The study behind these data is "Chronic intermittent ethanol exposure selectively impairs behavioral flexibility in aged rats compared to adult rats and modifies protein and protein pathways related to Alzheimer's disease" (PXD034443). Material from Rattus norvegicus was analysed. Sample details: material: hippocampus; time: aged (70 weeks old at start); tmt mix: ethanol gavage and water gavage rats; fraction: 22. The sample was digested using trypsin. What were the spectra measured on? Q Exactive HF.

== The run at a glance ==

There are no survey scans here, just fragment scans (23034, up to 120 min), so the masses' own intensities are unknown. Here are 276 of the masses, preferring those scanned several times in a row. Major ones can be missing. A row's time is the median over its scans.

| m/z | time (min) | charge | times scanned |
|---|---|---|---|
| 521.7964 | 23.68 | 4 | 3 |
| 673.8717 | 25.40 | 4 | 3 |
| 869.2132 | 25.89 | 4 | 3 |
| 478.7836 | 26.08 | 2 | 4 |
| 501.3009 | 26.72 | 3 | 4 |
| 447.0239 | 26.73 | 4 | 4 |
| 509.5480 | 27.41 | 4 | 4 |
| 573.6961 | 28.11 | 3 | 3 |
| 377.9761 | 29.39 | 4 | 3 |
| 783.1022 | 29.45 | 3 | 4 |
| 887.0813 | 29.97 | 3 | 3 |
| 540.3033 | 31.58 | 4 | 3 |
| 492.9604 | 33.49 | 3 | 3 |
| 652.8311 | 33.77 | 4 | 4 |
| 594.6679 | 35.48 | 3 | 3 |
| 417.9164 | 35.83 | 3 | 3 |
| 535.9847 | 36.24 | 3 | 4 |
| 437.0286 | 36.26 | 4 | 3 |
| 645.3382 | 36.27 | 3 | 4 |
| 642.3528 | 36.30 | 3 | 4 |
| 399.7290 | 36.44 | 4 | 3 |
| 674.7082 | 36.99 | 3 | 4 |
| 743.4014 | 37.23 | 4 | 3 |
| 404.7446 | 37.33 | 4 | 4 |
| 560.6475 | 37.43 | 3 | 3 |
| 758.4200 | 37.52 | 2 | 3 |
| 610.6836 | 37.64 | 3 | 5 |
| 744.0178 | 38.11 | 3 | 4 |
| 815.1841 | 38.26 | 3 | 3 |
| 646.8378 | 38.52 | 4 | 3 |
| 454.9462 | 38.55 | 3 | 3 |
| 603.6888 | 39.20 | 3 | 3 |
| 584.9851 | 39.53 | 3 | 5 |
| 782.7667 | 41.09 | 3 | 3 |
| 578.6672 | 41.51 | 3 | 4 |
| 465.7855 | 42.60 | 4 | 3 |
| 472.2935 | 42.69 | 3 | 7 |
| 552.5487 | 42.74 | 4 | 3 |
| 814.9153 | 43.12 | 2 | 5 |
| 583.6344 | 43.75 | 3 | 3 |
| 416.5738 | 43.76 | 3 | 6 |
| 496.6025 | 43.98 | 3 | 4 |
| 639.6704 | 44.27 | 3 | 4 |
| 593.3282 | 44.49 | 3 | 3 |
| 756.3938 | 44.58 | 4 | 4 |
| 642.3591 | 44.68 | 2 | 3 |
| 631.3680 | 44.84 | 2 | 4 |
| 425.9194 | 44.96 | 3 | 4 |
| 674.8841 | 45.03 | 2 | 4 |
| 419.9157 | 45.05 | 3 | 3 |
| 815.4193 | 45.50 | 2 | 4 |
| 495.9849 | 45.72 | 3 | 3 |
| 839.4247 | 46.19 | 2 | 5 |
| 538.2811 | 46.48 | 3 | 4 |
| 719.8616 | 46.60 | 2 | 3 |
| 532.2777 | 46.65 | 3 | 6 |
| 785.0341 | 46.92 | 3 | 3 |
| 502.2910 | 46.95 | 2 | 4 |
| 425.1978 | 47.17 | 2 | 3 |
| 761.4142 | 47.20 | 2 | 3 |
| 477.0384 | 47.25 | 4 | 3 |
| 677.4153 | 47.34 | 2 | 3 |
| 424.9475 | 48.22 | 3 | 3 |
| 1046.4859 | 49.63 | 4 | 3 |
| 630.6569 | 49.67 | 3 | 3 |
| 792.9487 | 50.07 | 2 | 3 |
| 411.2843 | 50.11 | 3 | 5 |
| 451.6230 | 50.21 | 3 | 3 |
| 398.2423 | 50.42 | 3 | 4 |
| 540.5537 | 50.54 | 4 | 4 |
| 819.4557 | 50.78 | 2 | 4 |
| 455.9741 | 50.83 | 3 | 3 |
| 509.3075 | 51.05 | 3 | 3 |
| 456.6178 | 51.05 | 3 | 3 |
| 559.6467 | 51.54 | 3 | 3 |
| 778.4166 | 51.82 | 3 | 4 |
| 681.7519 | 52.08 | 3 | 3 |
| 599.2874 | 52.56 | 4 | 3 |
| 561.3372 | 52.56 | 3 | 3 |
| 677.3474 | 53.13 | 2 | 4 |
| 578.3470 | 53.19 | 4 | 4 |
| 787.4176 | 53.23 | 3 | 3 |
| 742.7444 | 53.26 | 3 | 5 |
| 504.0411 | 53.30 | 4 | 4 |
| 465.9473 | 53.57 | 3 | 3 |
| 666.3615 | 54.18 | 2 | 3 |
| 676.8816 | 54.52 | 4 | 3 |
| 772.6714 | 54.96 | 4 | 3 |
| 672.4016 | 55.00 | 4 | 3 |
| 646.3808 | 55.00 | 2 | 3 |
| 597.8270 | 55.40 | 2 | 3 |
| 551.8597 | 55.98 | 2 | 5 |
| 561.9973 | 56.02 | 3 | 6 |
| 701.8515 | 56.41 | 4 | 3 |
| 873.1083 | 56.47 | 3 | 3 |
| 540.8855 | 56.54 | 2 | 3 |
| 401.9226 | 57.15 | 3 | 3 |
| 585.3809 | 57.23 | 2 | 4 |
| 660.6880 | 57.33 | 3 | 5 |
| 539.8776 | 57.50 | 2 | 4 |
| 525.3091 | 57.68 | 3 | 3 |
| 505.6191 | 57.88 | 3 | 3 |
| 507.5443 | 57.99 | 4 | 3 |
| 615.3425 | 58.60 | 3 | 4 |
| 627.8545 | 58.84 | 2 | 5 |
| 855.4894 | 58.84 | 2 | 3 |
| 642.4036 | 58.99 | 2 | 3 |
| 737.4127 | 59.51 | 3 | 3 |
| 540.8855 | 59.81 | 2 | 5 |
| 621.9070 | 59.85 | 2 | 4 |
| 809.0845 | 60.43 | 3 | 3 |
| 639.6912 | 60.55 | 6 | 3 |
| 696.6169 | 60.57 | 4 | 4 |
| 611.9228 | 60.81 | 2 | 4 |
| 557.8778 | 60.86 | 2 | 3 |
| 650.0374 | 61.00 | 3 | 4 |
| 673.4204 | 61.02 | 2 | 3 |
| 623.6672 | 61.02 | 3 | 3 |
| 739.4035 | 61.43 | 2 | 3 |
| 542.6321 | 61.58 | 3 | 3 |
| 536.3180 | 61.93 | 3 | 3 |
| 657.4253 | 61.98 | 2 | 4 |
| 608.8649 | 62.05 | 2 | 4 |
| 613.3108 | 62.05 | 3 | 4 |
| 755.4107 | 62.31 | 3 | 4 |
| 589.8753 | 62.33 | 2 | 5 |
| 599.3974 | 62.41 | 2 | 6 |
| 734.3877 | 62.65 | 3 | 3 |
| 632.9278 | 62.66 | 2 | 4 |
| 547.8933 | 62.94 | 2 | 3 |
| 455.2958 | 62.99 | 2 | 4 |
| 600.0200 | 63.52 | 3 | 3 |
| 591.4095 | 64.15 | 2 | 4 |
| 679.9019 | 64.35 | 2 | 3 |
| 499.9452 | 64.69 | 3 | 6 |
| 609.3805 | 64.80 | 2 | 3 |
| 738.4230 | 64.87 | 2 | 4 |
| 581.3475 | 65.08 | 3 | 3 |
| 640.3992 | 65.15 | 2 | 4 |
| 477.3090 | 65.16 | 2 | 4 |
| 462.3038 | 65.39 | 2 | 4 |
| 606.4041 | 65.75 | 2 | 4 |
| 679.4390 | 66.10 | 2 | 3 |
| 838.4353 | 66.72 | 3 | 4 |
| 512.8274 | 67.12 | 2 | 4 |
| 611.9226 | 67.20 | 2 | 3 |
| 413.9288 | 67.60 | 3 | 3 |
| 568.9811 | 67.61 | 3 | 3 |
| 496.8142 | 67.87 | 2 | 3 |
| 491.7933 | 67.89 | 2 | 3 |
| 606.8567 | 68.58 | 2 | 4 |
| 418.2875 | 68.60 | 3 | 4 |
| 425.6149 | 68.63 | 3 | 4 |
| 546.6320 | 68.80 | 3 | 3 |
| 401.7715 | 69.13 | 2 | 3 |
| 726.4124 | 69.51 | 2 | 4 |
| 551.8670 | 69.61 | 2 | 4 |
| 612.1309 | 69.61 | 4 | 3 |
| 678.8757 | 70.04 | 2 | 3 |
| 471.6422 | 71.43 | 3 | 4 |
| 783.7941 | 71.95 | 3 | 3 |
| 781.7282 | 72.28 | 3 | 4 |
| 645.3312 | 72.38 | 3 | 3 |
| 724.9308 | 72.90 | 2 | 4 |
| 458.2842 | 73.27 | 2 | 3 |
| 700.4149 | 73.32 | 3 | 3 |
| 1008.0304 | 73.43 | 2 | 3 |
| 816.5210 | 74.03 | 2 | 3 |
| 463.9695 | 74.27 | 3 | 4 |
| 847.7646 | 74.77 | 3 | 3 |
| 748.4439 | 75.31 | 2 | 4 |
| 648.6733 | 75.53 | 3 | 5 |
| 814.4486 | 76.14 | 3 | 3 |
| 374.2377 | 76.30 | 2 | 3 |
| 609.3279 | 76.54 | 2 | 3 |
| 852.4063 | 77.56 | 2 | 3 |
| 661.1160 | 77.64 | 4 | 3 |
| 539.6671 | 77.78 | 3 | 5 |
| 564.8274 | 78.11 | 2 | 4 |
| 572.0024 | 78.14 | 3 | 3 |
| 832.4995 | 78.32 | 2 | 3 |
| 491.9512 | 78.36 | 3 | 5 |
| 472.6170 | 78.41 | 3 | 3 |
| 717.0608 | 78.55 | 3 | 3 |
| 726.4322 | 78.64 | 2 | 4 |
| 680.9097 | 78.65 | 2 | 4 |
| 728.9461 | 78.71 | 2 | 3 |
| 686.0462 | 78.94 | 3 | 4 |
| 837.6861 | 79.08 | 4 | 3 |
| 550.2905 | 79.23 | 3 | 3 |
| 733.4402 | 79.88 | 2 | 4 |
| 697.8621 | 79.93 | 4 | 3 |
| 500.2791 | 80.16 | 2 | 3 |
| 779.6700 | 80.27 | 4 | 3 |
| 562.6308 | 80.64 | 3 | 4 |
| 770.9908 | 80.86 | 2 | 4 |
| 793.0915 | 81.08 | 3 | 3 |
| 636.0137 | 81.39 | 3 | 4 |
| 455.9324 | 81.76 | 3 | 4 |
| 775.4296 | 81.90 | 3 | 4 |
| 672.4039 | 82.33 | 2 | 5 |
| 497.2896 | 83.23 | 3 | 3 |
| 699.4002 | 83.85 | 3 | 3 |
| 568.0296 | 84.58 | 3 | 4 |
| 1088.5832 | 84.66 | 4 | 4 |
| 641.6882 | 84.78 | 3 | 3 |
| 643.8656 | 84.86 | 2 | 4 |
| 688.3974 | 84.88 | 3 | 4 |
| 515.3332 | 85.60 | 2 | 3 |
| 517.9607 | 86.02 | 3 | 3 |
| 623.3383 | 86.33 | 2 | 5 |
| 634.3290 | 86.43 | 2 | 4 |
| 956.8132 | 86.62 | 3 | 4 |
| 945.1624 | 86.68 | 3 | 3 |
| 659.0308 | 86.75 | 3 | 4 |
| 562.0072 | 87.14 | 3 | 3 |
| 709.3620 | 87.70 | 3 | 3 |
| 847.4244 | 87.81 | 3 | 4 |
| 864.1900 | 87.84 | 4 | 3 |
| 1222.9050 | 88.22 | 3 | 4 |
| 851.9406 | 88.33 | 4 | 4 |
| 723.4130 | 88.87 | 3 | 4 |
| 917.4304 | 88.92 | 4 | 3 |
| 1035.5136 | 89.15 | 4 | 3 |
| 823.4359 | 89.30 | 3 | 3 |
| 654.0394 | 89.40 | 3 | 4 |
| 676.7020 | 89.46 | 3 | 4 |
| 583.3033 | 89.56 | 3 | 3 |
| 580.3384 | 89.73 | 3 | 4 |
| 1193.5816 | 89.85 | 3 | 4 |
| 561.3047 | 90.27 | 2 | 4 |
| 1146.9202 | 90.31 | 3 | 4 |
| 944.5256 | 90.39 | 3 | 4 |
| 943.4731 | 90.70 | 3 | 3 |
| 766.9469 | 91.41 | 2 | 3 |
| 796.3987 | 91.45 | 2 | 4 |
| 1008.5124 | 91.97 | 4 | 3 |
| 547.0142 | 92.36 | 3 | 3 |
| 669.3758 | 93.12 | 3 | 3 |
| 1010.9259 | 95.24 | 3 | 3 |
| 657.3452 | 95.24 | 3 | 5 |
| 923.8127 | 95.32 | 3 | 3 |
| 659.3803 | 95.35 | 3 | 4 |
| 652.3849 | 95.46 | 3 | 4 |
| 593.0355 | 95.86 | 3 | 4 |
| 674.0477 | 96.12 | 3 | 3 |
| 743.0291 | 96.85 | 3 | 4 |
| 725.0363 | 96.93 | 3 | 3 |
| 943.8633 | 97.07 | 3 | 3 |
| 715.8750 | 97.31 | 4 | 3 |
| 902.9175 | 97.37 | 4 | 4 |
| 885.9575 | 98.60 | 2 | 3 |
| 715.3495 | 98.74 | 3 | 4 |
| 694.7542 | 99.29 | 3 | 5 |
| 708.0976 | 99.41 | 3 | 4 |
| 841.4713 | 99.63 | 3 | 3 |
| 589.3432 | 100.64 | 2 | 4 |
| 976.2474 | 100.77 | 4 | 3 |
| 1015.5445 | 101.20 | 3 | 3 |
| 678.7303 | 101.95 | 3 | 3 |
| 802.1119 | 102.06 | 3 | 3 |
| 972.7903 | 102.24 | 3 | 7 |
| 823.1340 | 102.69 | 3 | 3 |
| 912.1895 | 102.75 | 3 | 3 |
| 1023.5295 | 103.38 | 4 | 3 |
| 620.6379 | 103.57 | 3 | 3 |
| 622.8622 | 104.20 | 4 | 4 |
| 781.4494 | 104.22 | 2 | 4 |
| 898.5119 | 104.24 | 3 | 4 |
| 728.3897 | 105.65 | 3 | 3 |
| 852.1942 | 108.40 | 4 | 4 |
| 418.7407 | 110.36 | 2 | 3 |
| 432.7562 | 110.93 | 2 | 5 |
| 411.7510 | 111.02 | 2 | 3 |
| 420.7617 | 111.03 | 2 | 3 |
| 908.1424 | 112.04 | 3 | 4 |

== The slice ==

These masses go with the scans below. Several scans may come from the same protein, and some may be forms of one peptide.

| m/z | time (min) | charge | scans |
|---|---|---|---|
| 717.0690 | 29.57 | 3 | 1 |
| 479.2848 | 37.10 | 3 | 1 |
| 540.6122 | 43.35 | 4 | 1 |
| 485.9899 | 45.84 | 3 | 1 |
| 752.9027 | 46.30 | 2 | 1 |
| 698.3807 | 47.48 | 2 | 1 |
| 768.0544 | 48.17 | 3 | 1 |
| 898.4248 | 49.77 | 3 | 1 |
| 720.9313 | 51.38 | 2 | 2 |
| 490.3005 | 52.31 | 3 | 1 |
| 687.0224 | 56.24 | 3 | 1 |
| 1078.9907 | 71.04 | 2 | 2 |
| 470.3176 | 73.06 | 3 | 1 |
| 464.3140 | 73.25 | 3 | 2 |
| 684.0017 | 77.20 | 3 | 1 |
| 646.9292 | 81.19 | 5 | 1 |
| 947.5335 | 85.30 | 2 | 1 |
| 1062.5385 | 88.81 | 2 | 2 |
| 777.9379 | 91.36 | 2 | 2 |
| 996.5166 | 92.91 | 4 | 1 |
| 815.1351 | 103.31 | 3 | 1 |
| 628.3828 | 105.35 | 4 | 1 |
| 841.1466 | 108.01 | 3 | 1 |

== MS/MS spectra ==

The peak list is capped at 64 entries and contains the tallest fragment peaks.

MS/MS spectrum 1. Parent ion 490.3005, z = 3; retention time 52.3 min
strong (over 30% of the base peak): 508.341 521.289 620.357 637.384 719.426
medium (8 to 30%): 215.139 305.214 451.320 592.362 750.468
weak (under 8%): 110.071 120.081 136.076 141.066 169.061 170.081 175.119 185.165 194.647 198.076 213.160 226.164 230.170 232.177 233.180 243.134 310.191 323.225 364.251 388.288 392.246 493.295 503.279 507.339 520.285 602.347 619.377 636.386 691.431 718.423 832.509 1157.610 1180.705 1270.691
Possible peptides:
1. [TMTpro]-SEVVLEGK[TMTpro] [0.99]
From: Ral GTPase-activating protein subunit beta (Ralgapb, P86410)
Peak annotations: 451.320 y1+ +K[TMTpro]; 226.164 y1++; 508.341 y2+ +G; 637.384 y3+ +E; 750.468 y4+ +L; 392.246 b1+ +[TMTpro]-S; 521.289 b2+ +E; 620.357 b3+ +V; 719.426 b4+ +V; 832.509 b5+ +L; 619.377 y3-H2O+; 310.191 y3-H2O++; 503.279 b2-H2O+; 602.347 b3-H2O+; 364.251 a1+; 493.295 a2+; 592.362 a3+; 691.431 a4+; 185.165 int(VL-CO); 213.160 int(VL); 215.139 int(LE-CO); 243.134 int(LE); 305.214 whole tag

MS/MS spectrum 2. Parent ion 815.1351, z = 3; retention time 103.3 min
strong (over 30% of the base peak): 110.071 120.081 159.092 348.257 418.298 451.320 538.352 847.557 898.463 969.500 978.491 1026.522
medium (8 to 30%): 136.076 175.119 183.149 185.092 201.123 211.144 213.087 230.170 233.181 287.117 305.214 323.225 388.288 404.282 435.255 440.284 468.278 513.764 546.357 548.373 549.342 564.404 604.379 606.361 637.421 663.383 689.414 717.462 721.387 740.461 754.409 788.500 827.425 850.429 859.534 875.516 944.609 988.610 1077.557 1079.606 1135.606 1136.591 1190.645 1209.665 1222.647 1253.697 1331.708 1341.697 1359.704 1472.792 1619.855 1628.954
Possible peptides:
1. [TMTpro]-YPDFAAGWALSIPLVSK[TMTpro] [0.99]
From: Beta 3-glucosyltransferase (B3glct, A0ABK0LW29)
Peak annotations: 451.320 y1+ +K[TMTpro]; 538.352 y2+ +S; 637.421 y3+ +V; 847.557 y5+ +PL; 468.278 b1+ +[TMTpro]-Y; 827.425 b4+ +PDF; 898.463 b5+ +A; 969.500 b6+ +A; 1026.522 b7+ +G; 440.284 a1+; 120.081 imm(F); 136.076 imm(Y); 159.092 imm(W); 305.214 whole tag

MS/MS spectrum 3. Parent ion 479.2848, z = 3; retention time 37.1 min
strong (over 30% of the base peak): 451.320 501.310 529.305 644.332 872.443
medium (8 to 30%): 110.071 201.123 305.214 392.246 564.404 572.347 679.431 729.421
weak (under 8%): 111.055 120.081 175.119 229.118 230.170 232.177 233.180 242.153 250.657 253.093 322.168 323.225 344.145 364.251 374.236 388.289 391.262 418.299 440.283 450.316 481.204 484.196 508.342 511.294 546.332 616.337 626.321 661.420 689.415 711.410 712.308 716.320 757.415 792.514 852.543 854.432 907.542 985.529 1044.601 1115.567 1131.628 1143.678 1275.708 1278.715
Possible peptides:
1. [TMTpro]-SHDIDLK[TMTpro] [0.99]
From: Beta 3-glucosyltransferase (B3glct, A0ABK0LW29)
Peak annotations: 451.320 y1+ +K[TMTpro]; 564.404 y2+ +L; 679.431 y3+ +D; 792.514 y4+ +I; 907.542 y5+ +D; 1044.601 y6+ +H; 392.246 b1+ +[TMTpro]-S; 529.305 b2+ +H; 644.332 b3+ +D; 757.415 b4+ +I; 872.443 b5+ +D; 985.529 b6+ +L; 661.420 y3-H2O+; 511.294 b2-H2O+; 626.321 b3-H2O+; 854.432 b5-H2O+; 364.251 a1+; 501.310 a2+; 616.337 a3+; 729.421 a4+; 201.123 int(DI-CO); 229.118 int(DI); 253.093 int(HD); 344.145 int(DID); 481.204 int(HDID); 110.071 imm(H); 305.214 whole tag

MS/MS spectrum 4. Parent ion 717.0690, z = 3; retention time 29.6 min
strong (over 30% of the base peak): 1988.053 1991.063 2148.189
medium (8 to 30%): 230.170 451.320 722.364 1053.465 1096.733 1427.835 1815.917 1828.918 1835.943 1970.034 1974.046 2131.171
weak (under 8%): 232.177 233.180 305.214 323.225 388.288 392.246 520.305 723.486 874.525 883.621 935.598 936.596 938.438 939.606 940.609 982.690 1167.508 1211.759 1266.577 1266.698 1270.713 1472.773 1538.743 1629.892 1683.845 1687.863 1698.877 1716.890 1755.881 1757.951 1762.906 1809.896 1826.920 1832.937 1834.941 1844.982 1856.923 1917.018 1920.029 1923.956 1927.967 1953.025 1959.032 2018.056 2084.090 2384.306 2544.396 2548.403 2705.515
Possible peptides:
1. [TMTpro]-SQSDSEDNVK[TMTpro]K[TMTpro] [0.99]
From: GRIP and coiled-coil domain-containing protein 2 (Gcc2, D3ZZL9)
Peak annotations: 451.320 y1+ +K[TMTpro]; 883.621 y2+ +K[TMTpro]; 982.690 y3+ +V; 1096.733 y4+ +N; 1211.759 y5+ +D; 1427.835 y7+ +SE; 1629.892 y9+ +SD; 1757.951 y10+ +Q; 392.246 b1+ +[TMTpro]-S; 520.305 b2+ +Q; 722.364 b4+ +SD; 938.438 b6+ +SE; 1053.465 b7+ +D; 1167.508 b8+ +N; 1266.577 b9+ +V; 1698.877 b10+ +K[TMTpro]; 305.214 whole tag

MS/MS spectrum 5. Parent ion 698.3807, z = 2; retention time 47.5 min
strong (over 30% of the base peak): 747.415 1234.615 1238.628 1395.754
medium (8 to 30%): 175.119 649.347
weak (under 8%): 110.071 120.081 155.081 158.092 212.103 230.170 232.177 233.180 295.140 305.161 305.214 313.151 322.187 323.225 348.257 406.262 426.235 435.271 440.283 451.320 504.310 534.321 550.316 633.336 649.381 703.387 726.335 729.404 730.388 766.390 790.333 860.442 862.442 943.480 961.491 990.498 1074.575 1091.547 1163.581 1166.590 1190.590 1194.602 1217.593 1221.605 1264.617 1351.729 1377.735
Possible peptides:
1. [TMTpro]-TQDPNTIFR [0.99]
From: Ras GTPase-activating protein 3 (Rasa3, Q9QYJ2)
Peak annotations: 175.119 y1+ +R; 322.187 y2+ +F; 435.271 y3+ +I; 747.415 y6+ +PNT; 862.442 y7+ +D; 990.498 y8+ +Q; 406.262 b1+ +[TMTpro]-T; 534.321 b2+ +Q; 649.347 b3+ +D; 860.442 b5+ +PN; 961.491 b6+ +T; 1074.575 b7+ +I; 158.092 y1-NH3+; 305.161 y2-NH3+; 633.336 y5-NH3+; 729.404 y6-H2O+; 730.388 y6-NH3+; 943.480 b6-H2O+; 1395.754 prec+; 212.103 int(PN); 295.140 int(PNT-H2O); 313.151 int(PNT); 426.235 int(PNTI); 120.081 imm(F); 305.214 whole tag

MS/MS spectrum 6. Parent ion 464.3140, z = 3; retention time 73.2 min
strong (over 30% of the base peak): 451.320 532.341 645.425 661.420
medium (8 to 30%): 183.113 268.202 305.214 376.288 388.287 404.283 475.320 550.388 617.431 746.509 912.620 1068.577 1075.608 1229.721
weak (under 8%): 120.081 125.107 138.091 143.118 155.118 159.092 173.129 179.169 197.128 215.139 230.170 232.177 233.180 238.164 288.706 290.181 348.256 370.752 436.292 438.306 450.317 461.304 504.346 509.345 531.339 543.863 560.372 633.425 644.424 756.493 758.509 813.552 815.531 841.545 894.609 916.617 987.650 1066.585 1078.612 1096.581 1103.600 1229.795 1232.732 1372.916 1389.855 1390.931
Possible peptides:
1. [TMTpro]-VAGILT[Dehydrated]VK[TMTpro] [0.90]
From: Aconitate hydratase, mitochondrial (Aco2, Q9ER34)
Peak annotations: 451.320 y1+ +K[TMTpro]; 550.388 y2+ +V; 633.425 y3+ +T[Dehydrated]; 746.509 y4+ +L; 916.617 y6+ +GI; 987.650 y7+ +A; 404.283 b1+ +[TMTpro]-V; 475.320 b2+ +A; 532.341 b3+ +G; 645.425 b4+ +I; 758.509 b5+ +L; 841.545 b6+ +T[Dehydrated]; 376.288 a1+; 504.346 a3+; 617.431 a4+; 813.552 a6+; 1390.931 prec+; 155.118 int(T[Dehydrated]V-CO); 183.113 int(T[Dehydrated]V); 197.128 int(LT[Dehydrated]); 305.214 whole tag

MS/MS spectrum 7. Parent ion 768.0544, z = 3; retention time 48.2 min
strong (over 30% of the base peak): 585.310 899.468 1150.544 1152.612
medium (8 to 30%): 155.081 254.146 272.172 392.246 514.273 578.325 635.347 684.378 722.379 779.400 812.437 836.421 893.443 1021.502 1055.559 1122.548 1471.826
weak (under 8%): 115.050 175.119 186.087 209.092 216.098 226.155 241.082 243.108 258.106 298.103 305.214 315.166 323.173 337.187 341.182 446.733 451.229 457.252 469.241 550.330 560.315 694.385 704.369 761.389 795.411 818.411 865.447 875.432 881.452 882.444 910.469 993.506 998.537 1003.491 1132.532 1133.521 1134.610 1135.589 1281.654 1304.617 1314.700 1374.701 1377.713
Possible peptides:
1. [TMTpro]-SWGSGGGQEPGVSQVAGGQPR [0.99]
From: RELT-like protein 2 (Rell2, Q5FVJ4)
Peak annotations: 175.119 y1+ +R; 272.172 y2+ +P; 457.252 y4+ +GQ; 514.273 y5+ +G; 585.310 y6+ +A; 684.378 y7+ +V; 812.437 y8+ +Q; 899.468 y9+ +S; 998.537 y10+ +V; 1055.559 y11+ +G; 1152.612 y12+ +P; 1281.654 y13+ +E; 392.246 b1+ +[TMTpro]-S; 578.325 b2+ +W; 635.347 b3+ +G; 722.379 b4+ +S; 779.400 b5+ +G; 836.421 b6+ +G; 893.443 b7+ +G; 1021.502 b8+ +Q; 1150.544 b9+ +E; 1304.617 b11+ +PG; 795.411 y8-NH3+; 881.452 y9-H2O+; 882.444 y9-NH3+; 1134.610 y12-H2O+; 1135.589 y12-NH3+; 560.315 b2-H2O+; 704.369 b4-H2O+; 761.389 b5-H2O+; 818.411 b6-H2O+; 875.432 b7-H2O+; 1003.491 b8-H2O+; 1132.532 b9-H2O+; 1133.521 b9-NH3+; 550.330 a2+; 694.385 a4+; 865.447 a7+; 993.506 a8+; 1122.548 a9+; 115.050 int(GG); 155.081 int(PG); 186.087 int(GQ); 216.098 int(SQ); 243.108 int(GGQ); 258.106 int(QE); 315.166 int(VSQ); 341.182 int(PGVS); 469.241 int(PGVSQ); 305.214 whole tag

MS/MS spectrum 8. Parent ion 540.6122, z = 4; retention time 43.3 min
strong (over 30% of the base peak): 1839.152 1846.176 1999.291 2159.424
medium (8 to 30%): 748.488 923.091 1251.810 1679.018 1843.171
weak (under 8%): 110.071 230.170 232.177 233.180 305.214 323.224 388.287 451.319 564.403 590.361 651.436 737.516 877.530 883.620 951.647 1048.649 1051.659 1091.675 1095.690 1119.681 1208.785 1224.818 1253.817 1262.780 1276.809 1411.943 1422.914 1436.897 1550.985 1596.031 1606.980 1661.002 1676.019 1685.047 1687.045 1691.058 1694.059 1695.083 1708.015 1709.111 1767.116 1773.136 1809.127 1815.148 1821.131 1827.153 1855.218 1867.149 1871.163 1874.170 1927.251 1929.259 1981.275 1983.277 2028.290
Possible peptides:
1. [TMTpro]-K[TMTpro]LK[TMTpro]SEPLK[TMTpro] [0.80]
2. [TMTpro]-K[TMTpro]LK[TMTpro]ESPLK[TMTpro] [0.10]
From: Beta 3-glucosyltransferase (B3glct, A0ABK0LW29), if the peptide is right
Peak annotations for the leading candidate: 451.319 y1+ +K[TMTpro]; 564.403 y2+ +L; 877.530 y5+ +SEP; 1422.914 y7+ +LK[TMTpro]; 737.516 b1+ +[TMTpro]-K[TMTpro]; 1596.031 b6+; 1709.111 b7+ +L; 2159.424 prec+; 305.214 whole tag

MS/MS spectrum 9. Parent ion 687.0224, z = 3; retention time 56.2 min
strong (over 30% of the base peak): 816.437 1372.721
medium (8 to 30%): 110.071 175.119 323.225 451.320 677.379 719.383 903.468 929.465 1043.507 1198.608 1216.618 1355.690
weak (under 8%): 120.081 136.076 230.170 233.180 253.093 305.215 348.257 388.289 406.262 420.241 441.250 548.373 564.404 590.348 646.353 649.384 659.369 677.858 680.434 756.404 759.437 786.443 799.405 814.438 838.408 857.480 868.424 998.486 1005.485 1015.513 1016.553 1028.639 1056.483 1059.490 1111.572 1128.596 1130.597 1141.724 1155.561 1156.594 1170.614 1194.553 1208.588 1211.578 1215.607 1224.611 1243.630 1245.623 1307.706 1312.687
Possible peptides:
1. [TMTpro]-DLGSHDNLSPPFVNSR [0.99]
From: Transcription factor 4 (Tcf4, A6IXY6)
Peak annotations: 175.119 y1+ +R; 719.383 y6+; 816.437 y7+ +P; 903.468 y8+ +S; 1016.553 y9+ +L; 1130.597 y10+ +N; 1245.623 y11+ +D; 420.241 b1+ +[TMTpro]-D; 590.348 b3+ +LG; 677.379 b4+ +S; 814.438 b5+ +H; 929.465 b6+ +D; 1043.507 b7+ +N; 1156.594 b8+ +L; 1243.630 b9+ +S; 799.405 y7-NH3+; 659.369 b4-H2O+; 649.384 a4+; 786.443 a5+; 1015.513 a7+; 1128.596 a8+; 253.093 int(HD); 441.250 int(PPFV); 110.071 imm(H); 120.081 imm(F); 305.215 whole tag

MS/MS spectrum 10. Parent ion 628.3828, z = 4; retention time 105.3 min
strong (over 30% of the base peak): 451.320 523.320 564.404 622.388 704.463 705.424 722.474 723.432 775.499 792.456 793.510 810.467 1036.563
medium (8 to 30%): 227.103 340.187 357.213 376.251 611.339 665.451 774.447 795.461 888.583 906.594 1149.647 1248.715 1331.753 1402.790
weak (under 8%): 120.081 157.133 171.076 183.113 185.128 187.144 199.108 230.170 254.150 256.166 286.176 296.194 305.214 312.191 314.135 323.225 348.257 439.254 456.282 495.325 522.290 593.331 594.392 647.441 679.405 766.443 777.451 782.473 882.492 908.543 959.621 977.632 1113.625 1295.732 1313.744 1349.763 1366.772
Possible peptides:
1. [TMTpro]-AFVTSPEIVTALAIAGTLK[TMTpro] [0.99]
From: Aconitate hydratase, mitochondrial (Aco2, Q9ER34)
Peak annotations: 451.320 y1+ +K[TMTpro]; 564.404 y2+ +L; 665.451 y3+ +T; 722.474 y4+ +G; 793.510 y5+ +A; 906.594 y6+ +I; 977.632 y7+ +A; 376.251 b1+ +[TMTpro]-A; 523.320 b2+ +F; 622.388 b3+ +V; 723.432 b4+ +T; 810.467 b5+ +S; 1036.563 b7+ +PE; 1149.647 b8+ +I; 1248.715 b9+ +V; 1349.763 b10+ +T; 647.441 y3-H2O+; 704.463 y4-H2O+; 775.499 y5-H2O+; 888.583 y6-H2O+; 959.621 y7-H2O+; 705.424 b4-H2O+; 792.456 b5-H2O+; 1331.753 b10-H2O+; 1402.790 b11-H2O+; 348.257 a1+; 495.325 a2+; 594.392 a3+; 782.473 a5+; 157.133 int(AL-CO); 185.128 int(AL); 199.108 int(PE-CO); 227.103 int(PE); 256.166 int(ALA); 286.176 int(TAL); 314.135 int(SPE); 340.187 int(PEI); 357.213 int(TALA); 439.254 int(PEIV); 611.339 int(PEIVTA); 120.081 imm(F); 305.214 whole tag

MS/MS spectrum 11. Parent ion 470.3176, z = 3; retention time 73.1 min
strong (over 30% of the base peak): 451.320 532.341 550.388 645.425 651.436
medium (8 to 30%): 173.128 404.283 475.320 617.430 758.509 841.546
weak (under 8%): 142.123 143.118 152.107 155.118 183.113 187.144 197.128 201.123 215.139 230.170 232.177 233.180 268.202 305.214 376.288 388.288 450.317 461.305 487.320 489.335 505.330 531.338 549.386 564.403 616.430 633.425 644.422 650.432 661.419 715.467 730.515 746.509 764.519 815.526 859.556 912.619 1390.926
Relative to scan 6, this peptide measures about 18.01 Da heavier. The peaks in common include scan 6's b1+, b2+, b3+, b4+, b5+, y1+ and y2+. Moved by the same mass: that scan's b6+ to 859.556, y3+ to 651.436, y4+ to 764.519.
Possible peptides:
1. [TMTpro]-VAGILTVK[TMTpro] [0.99]
From: Aconitate hydratase, mitochondrial (Aco2, Q9ER34)
Peak annotations: 451.320 y1+ +K[TMTpro]; 550.388 y2+ +V; 651.436 y3+ +T; 764.519 y4+ +L; 404.283 b1+ +[TMTpro]-V; 475.320 b2+ +A; 532.341 b3+ +G; 645.425 b4+ +I; 758.509 b5+ +L; 859.556 b6+ +T; 633.425 y3-H2O+; 746.509 y4-H2O+; 841.546 b6-H2O+; 376.288 a1+; 617.430 a4+; 730.515 a5+; 173.128 int(TV-CO); 183.113 int(TV-H2O); 187.144 int(LT-CO); 197.128 int(LT-H2O); 201.123 int(TV); 215.139 int(LT); 305.214 whole tag

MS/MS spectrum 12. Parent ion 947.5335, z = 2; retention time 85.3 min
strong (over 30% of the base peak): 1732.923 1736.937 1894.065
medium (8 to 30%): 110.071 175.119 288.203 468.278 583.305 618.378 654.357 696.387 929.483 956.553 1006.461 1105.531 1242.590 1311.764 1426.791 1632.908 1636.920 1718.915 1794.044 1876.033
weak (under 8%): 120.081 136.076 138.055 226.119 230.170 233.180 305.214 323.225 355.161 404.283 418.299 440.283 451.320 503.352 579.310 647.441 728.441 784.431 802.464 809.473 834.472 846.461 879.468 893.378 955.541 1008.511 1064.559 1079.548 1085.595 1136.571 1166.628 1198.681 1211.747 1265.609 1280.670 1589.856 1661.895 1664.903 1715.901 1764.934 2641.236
Possible peptides:
1. [TMTpro]-YDLLEK[Succinyl]NINIVR [0.90]
From: Aconitate hydratase, mitochondrial (Aco2, Q9ER34)
Peak annotations: 175.119 y1+ +R; 728.441 y6+; 956.553 y7+ +K[Succinyl]; 1085.595 y8+ +E; 1198.681 y9+ +L; 1311.764 y10+ +L; 1426.791 y11+ +D; 468.278 b1+ +[TMTpro]-Y; 583.305 b2+ +D; 696.387 b3+ +L; 809.473 b4+ +L; 1166.628 b6+ +EK[Succinyl]; 1280.670 b7+ +N; 440.283 a1+; 1894.065 prec+; 136.076 imm(Y); 305.214 whole tag

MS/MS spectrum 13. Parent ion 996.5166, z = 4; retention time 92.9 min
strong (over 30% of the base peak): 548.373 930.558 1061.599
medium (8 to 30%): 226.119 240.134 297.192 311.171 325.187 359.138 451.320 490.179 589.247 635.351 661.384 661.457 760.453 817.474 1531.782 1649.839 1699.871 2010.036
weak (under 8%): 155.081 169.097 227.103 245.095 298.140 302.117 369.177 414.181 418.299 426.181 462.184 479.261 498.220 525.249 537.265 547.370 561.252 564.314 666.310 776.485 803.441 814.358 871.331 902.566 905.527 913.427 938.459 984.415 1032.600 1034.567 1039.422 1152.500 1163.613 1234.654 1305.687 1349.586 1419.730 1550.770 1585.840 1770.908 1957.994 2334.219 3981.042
Possible peptides:
1. [TMTpro]-IQDVGLMPM[Oxidation]GGMVPGAVPAAAPAPEAAEEEDLPK[TMTpro] [0.95]
From: Large ribosomal subunit protein bL12m (Mrpl12, D3ZXF9)
Peak annotations: 451.320 y1+ +K[TMTpro]; 548.373 y2+ +P; 661.457 y3+ +L; 776.485 y4+ +D; 905.527 y5+ +E; 1034.567 y6+ +E; 1163.613 y7+ +E; 1234.654 y8+ +A; 1531.782 y11+ +PEA; 1699.871 y13+ +PA; 1770.908 y14+ +A; 2010.036 y17+ +PAA; 2334.219 y21+; 418.299 b1+ +[TMTpro]-I; 661.384 b3+ +QD; 760.453 b4+ +V; 817.474 b5+ +G; 930.558 b6+ +L; 1061.599 b7+ +M; 1305.687 b9+ +PM[Oxidation]; 1419.730 b11+ +GG; 1550.770 b12+ +M; 1649.839 b13+ +V; 1585.840 b13-CH4SO+; 902.566 a6+; 155.081 int(PG); 169.097 int(PA); 226.119 int(PGA); 227.103 int(PE); 240.134 int(PAA); 245.095 int(PM[Oxidation]); 298.140 int(APE); 302.117 int(PM[Oxidation]G); 311.171 int(PAAA); 325.187 int(VPGA); 359.138 int(PM[Oxidation]GG); 369.177 int(APEA); 479.261 int(PAAAPA); 490.179 int(PM[Oxidation]GGM); 498.220 int(PEAAE); 537.265 int(PAPEAA); 589.247 int(PM[Oxidation]GGMV)

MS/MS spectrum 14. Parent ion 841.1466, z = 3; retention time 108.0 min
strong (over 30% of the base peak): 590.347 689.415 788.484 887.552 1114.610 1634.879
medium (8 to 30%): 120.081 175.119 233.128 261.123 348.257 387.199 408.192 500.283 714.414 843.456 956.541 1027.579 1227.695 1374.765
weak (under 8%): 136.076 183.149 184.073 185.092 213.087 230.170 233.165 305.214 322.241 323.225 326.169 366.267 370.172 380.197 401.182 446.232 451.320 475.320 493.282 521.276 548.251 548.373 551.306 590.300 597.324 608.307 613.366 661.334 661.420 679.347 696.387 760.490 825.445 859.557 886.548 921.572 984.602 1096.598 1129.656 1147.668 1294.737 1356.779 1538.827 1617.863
Possible peptides:
1. [TMTpro]-GIDVVVPYFISALETILPDR [0.99]
From: Ral GTPase-activating protein subunit beta (Ralgapb, P86410)
Peak annotations: 175.119 y1+ +R; 387.199 y3+ +PD; 500.283 y4+ +L; 613.366 y5+ +I; 714.414 y6+ +T; 843.456 y7+ +E; 956.541 y8+ +L; 1027.579 y9+ +A; 1114.610 y10+ +S; 1227.695 y11+ +I; 1374.765 y12+ +F; 1634.879 y14+ +PY; 475.320 b2+ +[TMTpro]-GI; 590.347 b3+ +D; 689.415 b4+ +V; 788.484 b5+ +V; 887.552 b6+ +V; 984.602 b7+ +P; 1147.668 b8+ +Y; 1294.737 b9+ +F; 370.172 y3-NH3+; 825.445 y7-H2O+; 1096.598 y10-H2O+; 1617.863 y14-NH3+; 1129.656 b8-H2O+; 661.420 a4+; 760.490 a5+; 859.557 a6+; 185.092 int(PD-CO); 213.087 int(PD); 233.128 int(PY-CO); 261.123 int(PY); 326.169 int(LPD); 408.192 int(PYF); 521.276 int(PYFI); 608.307 int(PYFIS); 679.347 int(PYFISA); 120.081 imm(F); 136.076 imm(Y); 305.214 whole tag

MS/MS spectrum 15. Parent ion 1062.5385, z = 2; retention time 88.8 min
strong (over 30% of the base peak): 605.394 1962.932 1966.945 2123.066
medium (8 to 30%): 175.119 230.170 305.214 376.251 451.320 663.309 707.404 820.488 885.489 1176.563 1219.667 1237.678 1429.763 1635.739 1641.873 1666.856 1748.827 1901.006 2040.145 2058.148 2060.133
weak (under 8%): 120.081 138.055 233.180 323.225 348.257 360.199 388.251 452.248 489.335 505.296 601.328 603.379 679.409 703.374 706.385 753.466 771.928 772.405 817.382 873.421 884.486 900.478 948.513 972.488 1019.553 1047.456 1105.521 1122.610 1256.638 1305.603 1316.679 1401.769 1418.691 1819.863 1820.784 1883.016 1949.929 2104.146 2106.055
Possible peptides:
1. [TMTpro]-ALGC[Carbamidomethyl]LEASWETIEQGR [0.99]
From: Murinoglobulin-1 (Mug1, Q03626) (or a close relative)
Peak annotations: 175.119 y1+ +R; 360.199 y3+ +QG; 703.374 y6+ +TIE; 1105.521 y9+ +SWE; 1176.563 y10+ +A; 1305.603 y11+ +E; 1418.691 y12+ +L; 1635.739 y14+ +GC[Carbamidomethyl]; 1748.827 y15+ +L; 376.251 b1+ +[TMTpro]-A; 489.335 b2+ +L; 706.385 b4+ +GC[Carbamidomethyl]; 948.513 b6+ +LE; 1019.553 b7+ +A; 348.257 a1+; 305.214 whole tag

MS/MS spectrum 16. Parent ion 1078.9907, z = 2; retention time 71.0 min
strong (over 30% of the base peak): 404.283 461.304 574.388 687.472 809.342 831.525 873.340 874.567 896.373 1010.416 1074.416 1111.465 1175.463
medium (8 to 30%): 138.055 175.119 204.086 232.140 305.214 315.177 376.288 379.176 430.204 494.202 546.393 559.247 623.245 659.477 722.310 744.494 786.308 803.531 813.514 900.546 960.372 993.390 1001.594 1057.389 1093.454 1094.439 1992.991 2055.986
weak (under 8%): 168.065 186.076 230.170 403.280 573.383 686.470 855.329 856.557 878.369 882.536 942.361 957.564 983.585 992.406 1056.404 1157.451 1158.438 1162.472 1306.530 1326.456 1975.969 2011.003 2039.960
Possible peptides:
1. [TMTpro]-VGLIGSC[Trioxidation]TNSSYEDM[Oxidation]GR [0.90]
From: Aconitate hydratase, mitochondrial (Aco2, Q9ER34)
Peak annotations: 175.119 y1+ +R; 232.140 y2+ +G; 379.176 y3+ +M[Oxidation]; 494.202 y4+ +D; 623.245 y5+ +E; 786.308 y6+ +Y; 873.340 y7+ +S; 960.372 y8+ +S; 1074.416 y9+ +N; 1175.463 y10+ +T; 1326.456 y11+ +C[Trioxidation]; 404.283 b1+ +[TMTpro]-V; 461.304 b2+ +G; 574.388 b3+ +L; 687.472 b4+ +I; 744.494 b5+ +G; 831.525 b6+ +S; 315.177 y3-CH4SO+; 430.204 y4-CH4SO+; 559.247 y5-CH4SO+; 722.310 y6-CH4SO+; 809.342 y7-CH4SO+; 855.329 y7-H2O+; 896.373 y8-CH4SO+; 942.361 y8-H2O+; 1010.416 y9-CH4SO+; 1056.404 y9-H2O+; 1057.389 y9-NH3+; 1111.465 y10-CH4SO+; 1157.451 y10-H2O+; 1158.438 y10-NH3+; 813.514 b6-H2O+; 376.288 a1+; 546.393 a3+; 659.477 a4+; 803.531 a6+; 305.214 whole tag

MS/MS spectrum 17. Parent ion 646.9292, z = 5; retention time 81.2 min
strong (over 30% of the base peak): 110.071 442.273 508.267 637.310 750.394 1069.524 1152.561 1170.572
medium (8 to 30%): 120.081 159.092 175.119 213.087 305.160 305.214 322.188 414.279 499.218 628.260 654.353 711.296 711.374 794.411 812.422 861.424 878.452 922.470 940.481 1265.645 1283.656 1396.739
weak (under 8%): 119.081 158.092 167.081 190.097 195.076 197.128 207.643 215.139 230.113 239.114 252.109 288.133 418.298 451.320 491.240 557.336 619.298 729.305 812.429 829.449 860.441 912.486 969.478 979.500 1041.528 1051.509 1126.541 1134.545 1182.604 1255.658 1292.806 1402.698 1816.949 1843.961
Possible peptides:
1. [TMTpro]-HPN[Deamidated]GTQETILLNHTFNETQIEWFR [0.98]
From: Aconitate hydratase, mitochondrial (Aco2, Q9ER34)
Peak annotations: 175.119 y1+ +R; 322.188 y2+ +F; 508.267 y3+ +W; 637.310 y4+ +E; 750.394 y5+ +I; 878.452 y6+ +Q; 979.500 y7+ +T; 442.273 b1+ +[TMTpro]-H; 654.353 b3+ +PN[Deamidated]; 711.374 b4+ +G; 812.422 b5+ +T; 940.481 b6+ +Q; 1069.524 b7+ +E; 1170.572 b8+ +T; 1283.656 b9+ +I; 1396.739 b10+ +L; 158.092 y1-NH3+; 305.160 y2-NH3+; 491.240 y3-NH3+; 619.298 y4-H2O+; 860.441 y6-H2O+; 861.424 y6-NH3+; 794.411 b5-H2O+; 922.470 b6-H2O+; 1051.509 b7-H2O+; 1152.561 b8-H2O+; 1265.645 b9-H2O+; 1843.961 b14-H2O+; 414.279 a1+; 912.486 a6+; 1041.528 a7+; 1255.658 a9+; 197.128 int(TI-H2O); 213.087 int(PN[Deamidated]); 215.139 int(TI); 230.113 int(TQ); 239.114 int(HT); 252.109 int(NH); 499.218 int(PN[Deamidated]GTQ); 628.260 int(PN[Deamidated]GTQE); 110.071 imm(H); 120.081 imm(F); 159.092 imm(W); 305.214 whole tag

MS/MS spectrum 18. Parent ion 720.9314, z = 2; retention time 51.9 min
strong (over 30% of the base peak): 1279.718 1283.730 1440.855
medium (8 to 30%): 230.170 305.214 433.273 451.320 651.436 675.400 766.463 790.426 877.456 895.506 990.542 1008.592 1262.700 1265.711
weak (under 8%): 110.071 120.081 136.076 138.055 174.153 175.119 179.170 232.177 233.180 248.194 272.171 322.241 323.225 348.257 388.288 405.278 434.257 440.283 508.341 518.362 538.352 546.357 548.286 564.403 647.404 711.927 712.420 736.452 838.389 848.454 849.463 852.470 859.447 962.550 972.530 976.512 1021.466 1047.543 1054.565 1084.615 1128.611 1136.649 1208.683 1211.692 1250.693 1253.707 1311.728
Possible peptides:
1. [TMTpro]-QLEDSLK[TMTpro] [0.99]
From: GRIP and coiled-coil domain-containing protein 2 (Gcc2, D3ZZL9)
Peak annotations: 451.320 y1+ +K[TMTpro]; 564.403 y2+ +L; 651.436 y3+ +S; 766.463 y4+ +D; 895.506 y5+ +E; 1008.592 y6+ +L; 433.273 b1+ +[TMTpro]-Q; 546.357 b2+ +L; 675.400 b3+ +E; 790.426 b4+ +D; 877.456 b5+ +S; 990.542 b6+ +L; 859.447 b5-H2O+; 972.530 b6-H2O+; 405.278 a1+; 518.362 a2+; 647.404 a3+; 849.463 a5+; 962.550 a6+; 711.927 prec-H2O++; 712.420 prec-NH3++; 1440.855 prec+; 305.214 whole tag

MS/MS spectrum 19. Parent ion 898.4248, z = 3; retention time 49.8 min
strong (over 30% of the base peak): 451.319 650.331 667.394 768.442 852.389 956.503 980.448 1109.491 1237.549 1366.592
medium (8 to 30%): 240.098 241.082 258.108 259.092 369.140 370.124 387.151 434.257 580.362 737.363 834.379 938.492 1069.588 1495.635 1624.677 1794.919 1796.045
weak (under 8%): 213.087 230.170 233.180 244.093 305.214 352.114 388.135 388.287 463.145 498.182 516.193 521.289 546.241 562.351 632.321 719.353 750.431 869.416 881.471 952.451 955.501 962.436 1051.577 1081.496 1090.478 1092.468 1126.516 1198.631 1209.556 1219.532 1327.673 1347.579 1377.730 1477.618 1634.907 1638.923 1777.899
Possible peptides: none found

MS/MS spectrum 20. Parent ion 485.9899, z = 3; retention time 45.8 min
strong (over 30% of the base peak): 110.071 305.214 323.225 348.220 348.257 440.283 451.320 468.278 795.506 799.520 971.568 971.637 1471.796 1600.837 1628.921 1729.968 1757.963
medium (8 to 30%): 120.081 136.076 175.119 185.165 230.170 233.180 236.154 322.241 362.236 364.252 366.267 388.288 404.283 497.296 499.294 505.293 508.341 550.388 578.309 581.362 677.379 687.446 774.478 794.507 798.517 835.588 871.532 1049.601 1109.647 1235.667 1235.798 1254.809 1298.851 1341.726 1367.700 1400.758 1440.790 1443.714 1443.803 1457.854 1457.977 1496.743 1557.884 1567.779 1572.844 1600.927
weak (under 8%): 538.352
Possible peptides: no reliable match

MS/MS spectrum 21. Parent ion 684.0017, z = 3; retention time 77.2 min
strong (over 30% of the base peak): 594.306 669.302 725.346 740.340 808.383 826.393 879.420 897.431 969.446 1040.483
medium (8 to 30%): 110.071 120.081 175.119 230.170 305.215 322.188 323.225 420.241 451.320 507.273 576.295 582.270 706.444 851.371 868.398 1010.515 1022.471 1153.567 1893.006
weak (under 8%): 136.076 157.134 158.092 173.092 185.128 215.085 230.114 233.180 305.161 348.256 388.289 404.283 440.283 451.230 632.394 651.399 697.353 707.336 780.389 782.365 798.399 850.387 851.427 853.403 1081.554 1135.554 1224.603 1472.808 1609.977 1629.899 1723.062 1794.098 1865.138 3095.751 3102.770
Possible peptides:
1. [TMTpro]-DSSMTAIATQASMEFR [0.99]
From: a variant or close relative of Ral GTPase-activating protein subunit beta (Ralgapb, P86410)
Peak annotations: 175.119 y1+ +R; 322.188 y2+ +F; 451.230 y3+ +E; 582.270 y4+ +M; 669.302 y5+ +S; 740.340 y6+ +A; 868.398 y7+ +Q; 969.446 y8+ +T; 1040.483 y9+ +A; 1153.567 y10+ +I; 1224.603 y11+ +A; 420.241 b1+ +[TMTpro]-D; 507.273 b2+ +S; 594.306 b3+ +S; 725.346 b4+ +M; 826.393 b5+ +T; 897.431 b6+ +A; 1010.515 b7+ +I; 1081.554 b8+ +A; 158.092 y1-NH3+; 305.161 y2-NH3+; 850.387 y7-H2O+; 851.371 y7-NH3+; 1022.471 y9-H2O+; 1135.554 y10-H2O+; 576.295 b3-H2O+; 707.336 b4-H2O+; 808.383 b5-H2O+; 879.420 b6-H2O+; 697.353 a4+; 798.399 a5+; 157.134 int(AI-CO); 173.092 int(TA); 185.128 int(AI); 230.114 int(TQ); 120.081 imm(F); 305.215 whole tag

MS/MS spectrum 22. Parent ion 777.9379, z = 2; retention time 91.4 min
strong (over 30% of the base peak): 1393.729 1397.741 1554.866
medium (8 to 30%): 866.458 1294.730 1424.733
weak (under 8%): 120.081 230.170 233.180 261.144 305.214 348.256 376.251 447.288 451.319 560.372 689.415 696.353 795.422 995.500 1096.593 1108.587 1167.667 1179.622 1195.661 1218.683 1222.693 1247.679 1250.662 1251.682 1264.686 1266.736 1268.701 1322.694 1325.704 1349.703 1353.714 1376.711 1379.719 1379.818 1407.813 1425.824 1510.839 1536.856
Possible peptides: unknown

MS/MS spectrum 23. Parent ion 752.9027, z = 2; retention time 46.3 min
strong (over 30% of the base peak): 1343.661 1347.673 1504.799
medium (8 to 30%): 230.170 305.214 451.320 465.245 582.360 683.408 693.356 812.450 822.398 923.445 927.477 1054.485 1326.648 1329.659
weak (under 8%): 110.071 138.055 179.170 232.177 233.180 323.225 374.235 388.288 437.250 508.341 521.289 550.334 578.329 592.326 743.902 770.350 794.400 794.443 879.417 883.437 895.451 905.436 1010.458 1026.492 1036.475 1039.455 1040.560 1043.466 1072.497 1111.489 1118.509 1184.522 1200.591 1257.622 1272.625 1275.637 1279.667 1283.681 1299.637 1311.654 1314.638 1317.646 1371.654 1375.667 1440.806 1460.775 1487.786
Possible peptides:
1. [TMTpro]-C[Carbamidomethyl]IDETMK[TMTpro] [0.99]
From: Ras GTPase-activating protein 3 (Rasa3, Q9QYJ2)
Peak annotations: 451.320 y1+ +K[TMTpro]; 582.360 y2+ +M; 683.408 y3+ +T; 812.450 y4+ +E; 927.477 y5+ +D; 1040.560 y6+ +I; 465.245 b1+ +[TMTpro]-C[Carbamidomethyl]; 578.329 b2+ +I; 693.356 b3+ +D; 822.398 b4+ +E; 923.445 b5+ +T; 1054.485 b6+ +M; 794.443 y4-H2O+; 905.436 b5-H2O+; 1036.475 b6-H2O+; 437.250 a1+; 550.334 a2+; 794.400 a4+; 895.451 a5+; 1026.492 a6+; 743.902 prec-H2O++; 1504.799 prec+; 305.214 whole tag

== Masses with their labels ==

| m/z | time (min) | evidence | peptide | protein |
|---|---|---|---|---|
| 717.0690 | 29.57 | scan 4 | [TMTpro]-SQSDSEDNVK[TMTpro]K[TMTpro] | Gcc2 |
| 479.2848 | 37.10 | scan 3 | [TMTpro]-SHDIDLK[TMTpro] | B3glct |
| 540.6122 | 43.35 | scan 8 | [TMTpro]-K[TMTpro]LK[TMTpro]SEPLK[TMTpro] (uncertain) | B3glct, if the peptide is right |
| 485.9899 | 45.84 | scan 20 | no label | - |
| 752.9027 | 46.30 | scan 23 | [TMTpro]-C[Carbamidomethyl]IDETMK[TMTpro] | Rasa3 |
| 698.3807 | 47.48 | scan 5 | [TMTpro]-TQDPNTIFR | Rasa3 |
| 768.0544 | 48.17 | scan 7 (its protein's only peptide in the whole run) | [TMTpro]-SWGSGGGQEPGVSQVAGGQPR | Rell2 (rests on one peptide) |
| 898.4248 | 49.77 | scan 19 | no label | - |
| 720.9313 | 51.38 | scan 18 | [TMTpro]-QLEDSLK[TMTpro] | Gcc2 |
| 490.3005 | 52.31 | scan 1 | [TMTpro]-SEVVLEGK[TMTpro] | Ralgapb |
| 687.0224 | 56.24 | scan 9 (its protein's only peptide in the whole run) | [TMTpro]-DLGSHDNLSPPFVNSR | Tcf4 (rests on one peptide) |
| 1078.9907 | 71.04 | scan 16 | [TMTpro]-VGLIGSC[Trioxidation]TNSSYEDM[Oxidation]GR | Aco2 |
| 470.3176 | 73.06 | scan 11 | [TMTpro]-VAGILTVK[TMTpro] | Aco2 |
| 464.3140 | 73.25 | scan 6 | [TMTpro]-VAGILT[Dehydrated]VK[TMTpro] | Aco2 |
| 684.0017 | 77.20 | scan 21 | [TMTpro]-DSSMTAIATQASMEFR | a variant or close relative of Ralgapb |
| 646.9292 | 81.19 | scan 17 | [TMTpro]-HPN[Deamidated]GTQETILLNHTFNETQIEWFR | Aco2 |
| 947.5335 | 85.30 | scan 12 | [TMTpro]-YDLLEK[Succinyl]NINIVR | Aco2 |
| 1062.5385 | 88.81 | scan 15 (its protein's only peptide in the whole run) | [TMTpro]-ALGC[Carbamidomethyl]LEASWETIEQGR | Mug1 (or a close relative) (rests on one peptide) |
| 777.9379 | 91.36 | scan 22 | no label | - |
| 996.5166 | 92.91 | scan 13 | [TMTpro]-IQDVGLMPM[Oxidation]GGMVPGAVPAAAPAPEAAEEEDLPK[TMTpro] | Mrpl12 |
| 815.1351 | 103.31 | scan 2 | [TMTpro]-YPDFAAGWALSIPLVSK[TMTpro] | B3glct |
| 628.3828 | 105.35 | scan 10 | [TMTpro]-AFVTSPEIVTALAIAGTLK[TMTpro] | Aco2 |
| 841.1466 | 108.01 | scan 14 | [TMTpro]-GIDVVVPYFISALETILPDR | Ralgapb |

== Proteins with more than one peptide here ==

- Scans 1, 14 and 21: 3 peptides of Ral GTPase-activating protein subunit beta (Ralgapb, P86410) or of its close relatives.
- Scans 2 and 3: 2 peptides of Beta 3-glucosyltransferase (B3glct, A0ABK0LW29). These scans cover residues 125-131 and 258-274 of its 573 residues. Scan 8 may belong here too.
- Scans 4 and 18: 2 peptides of GRIP and coiled-coil domain-containing protein 2 (Gcc2, D3ZZL9). These scans cover residues 171-181 and 331-337 of its 1679 residues.
- Scans 5 and 23: 2 peptides of Ras GTPase-activating protein 3 (Rasa3, Q9QYJ2). These scans cover residues 363-371 and 379-385 of its 834 residues.
- Scans 6, 10, 11, 12, 16 and 17: 5 peptides of Aconitate hydratase, mitochondrial (Aco2, Q9ER34). These scans cover residues 45-56, 251-258, 379-395, 488-506 and 744-767 of its 780 residues.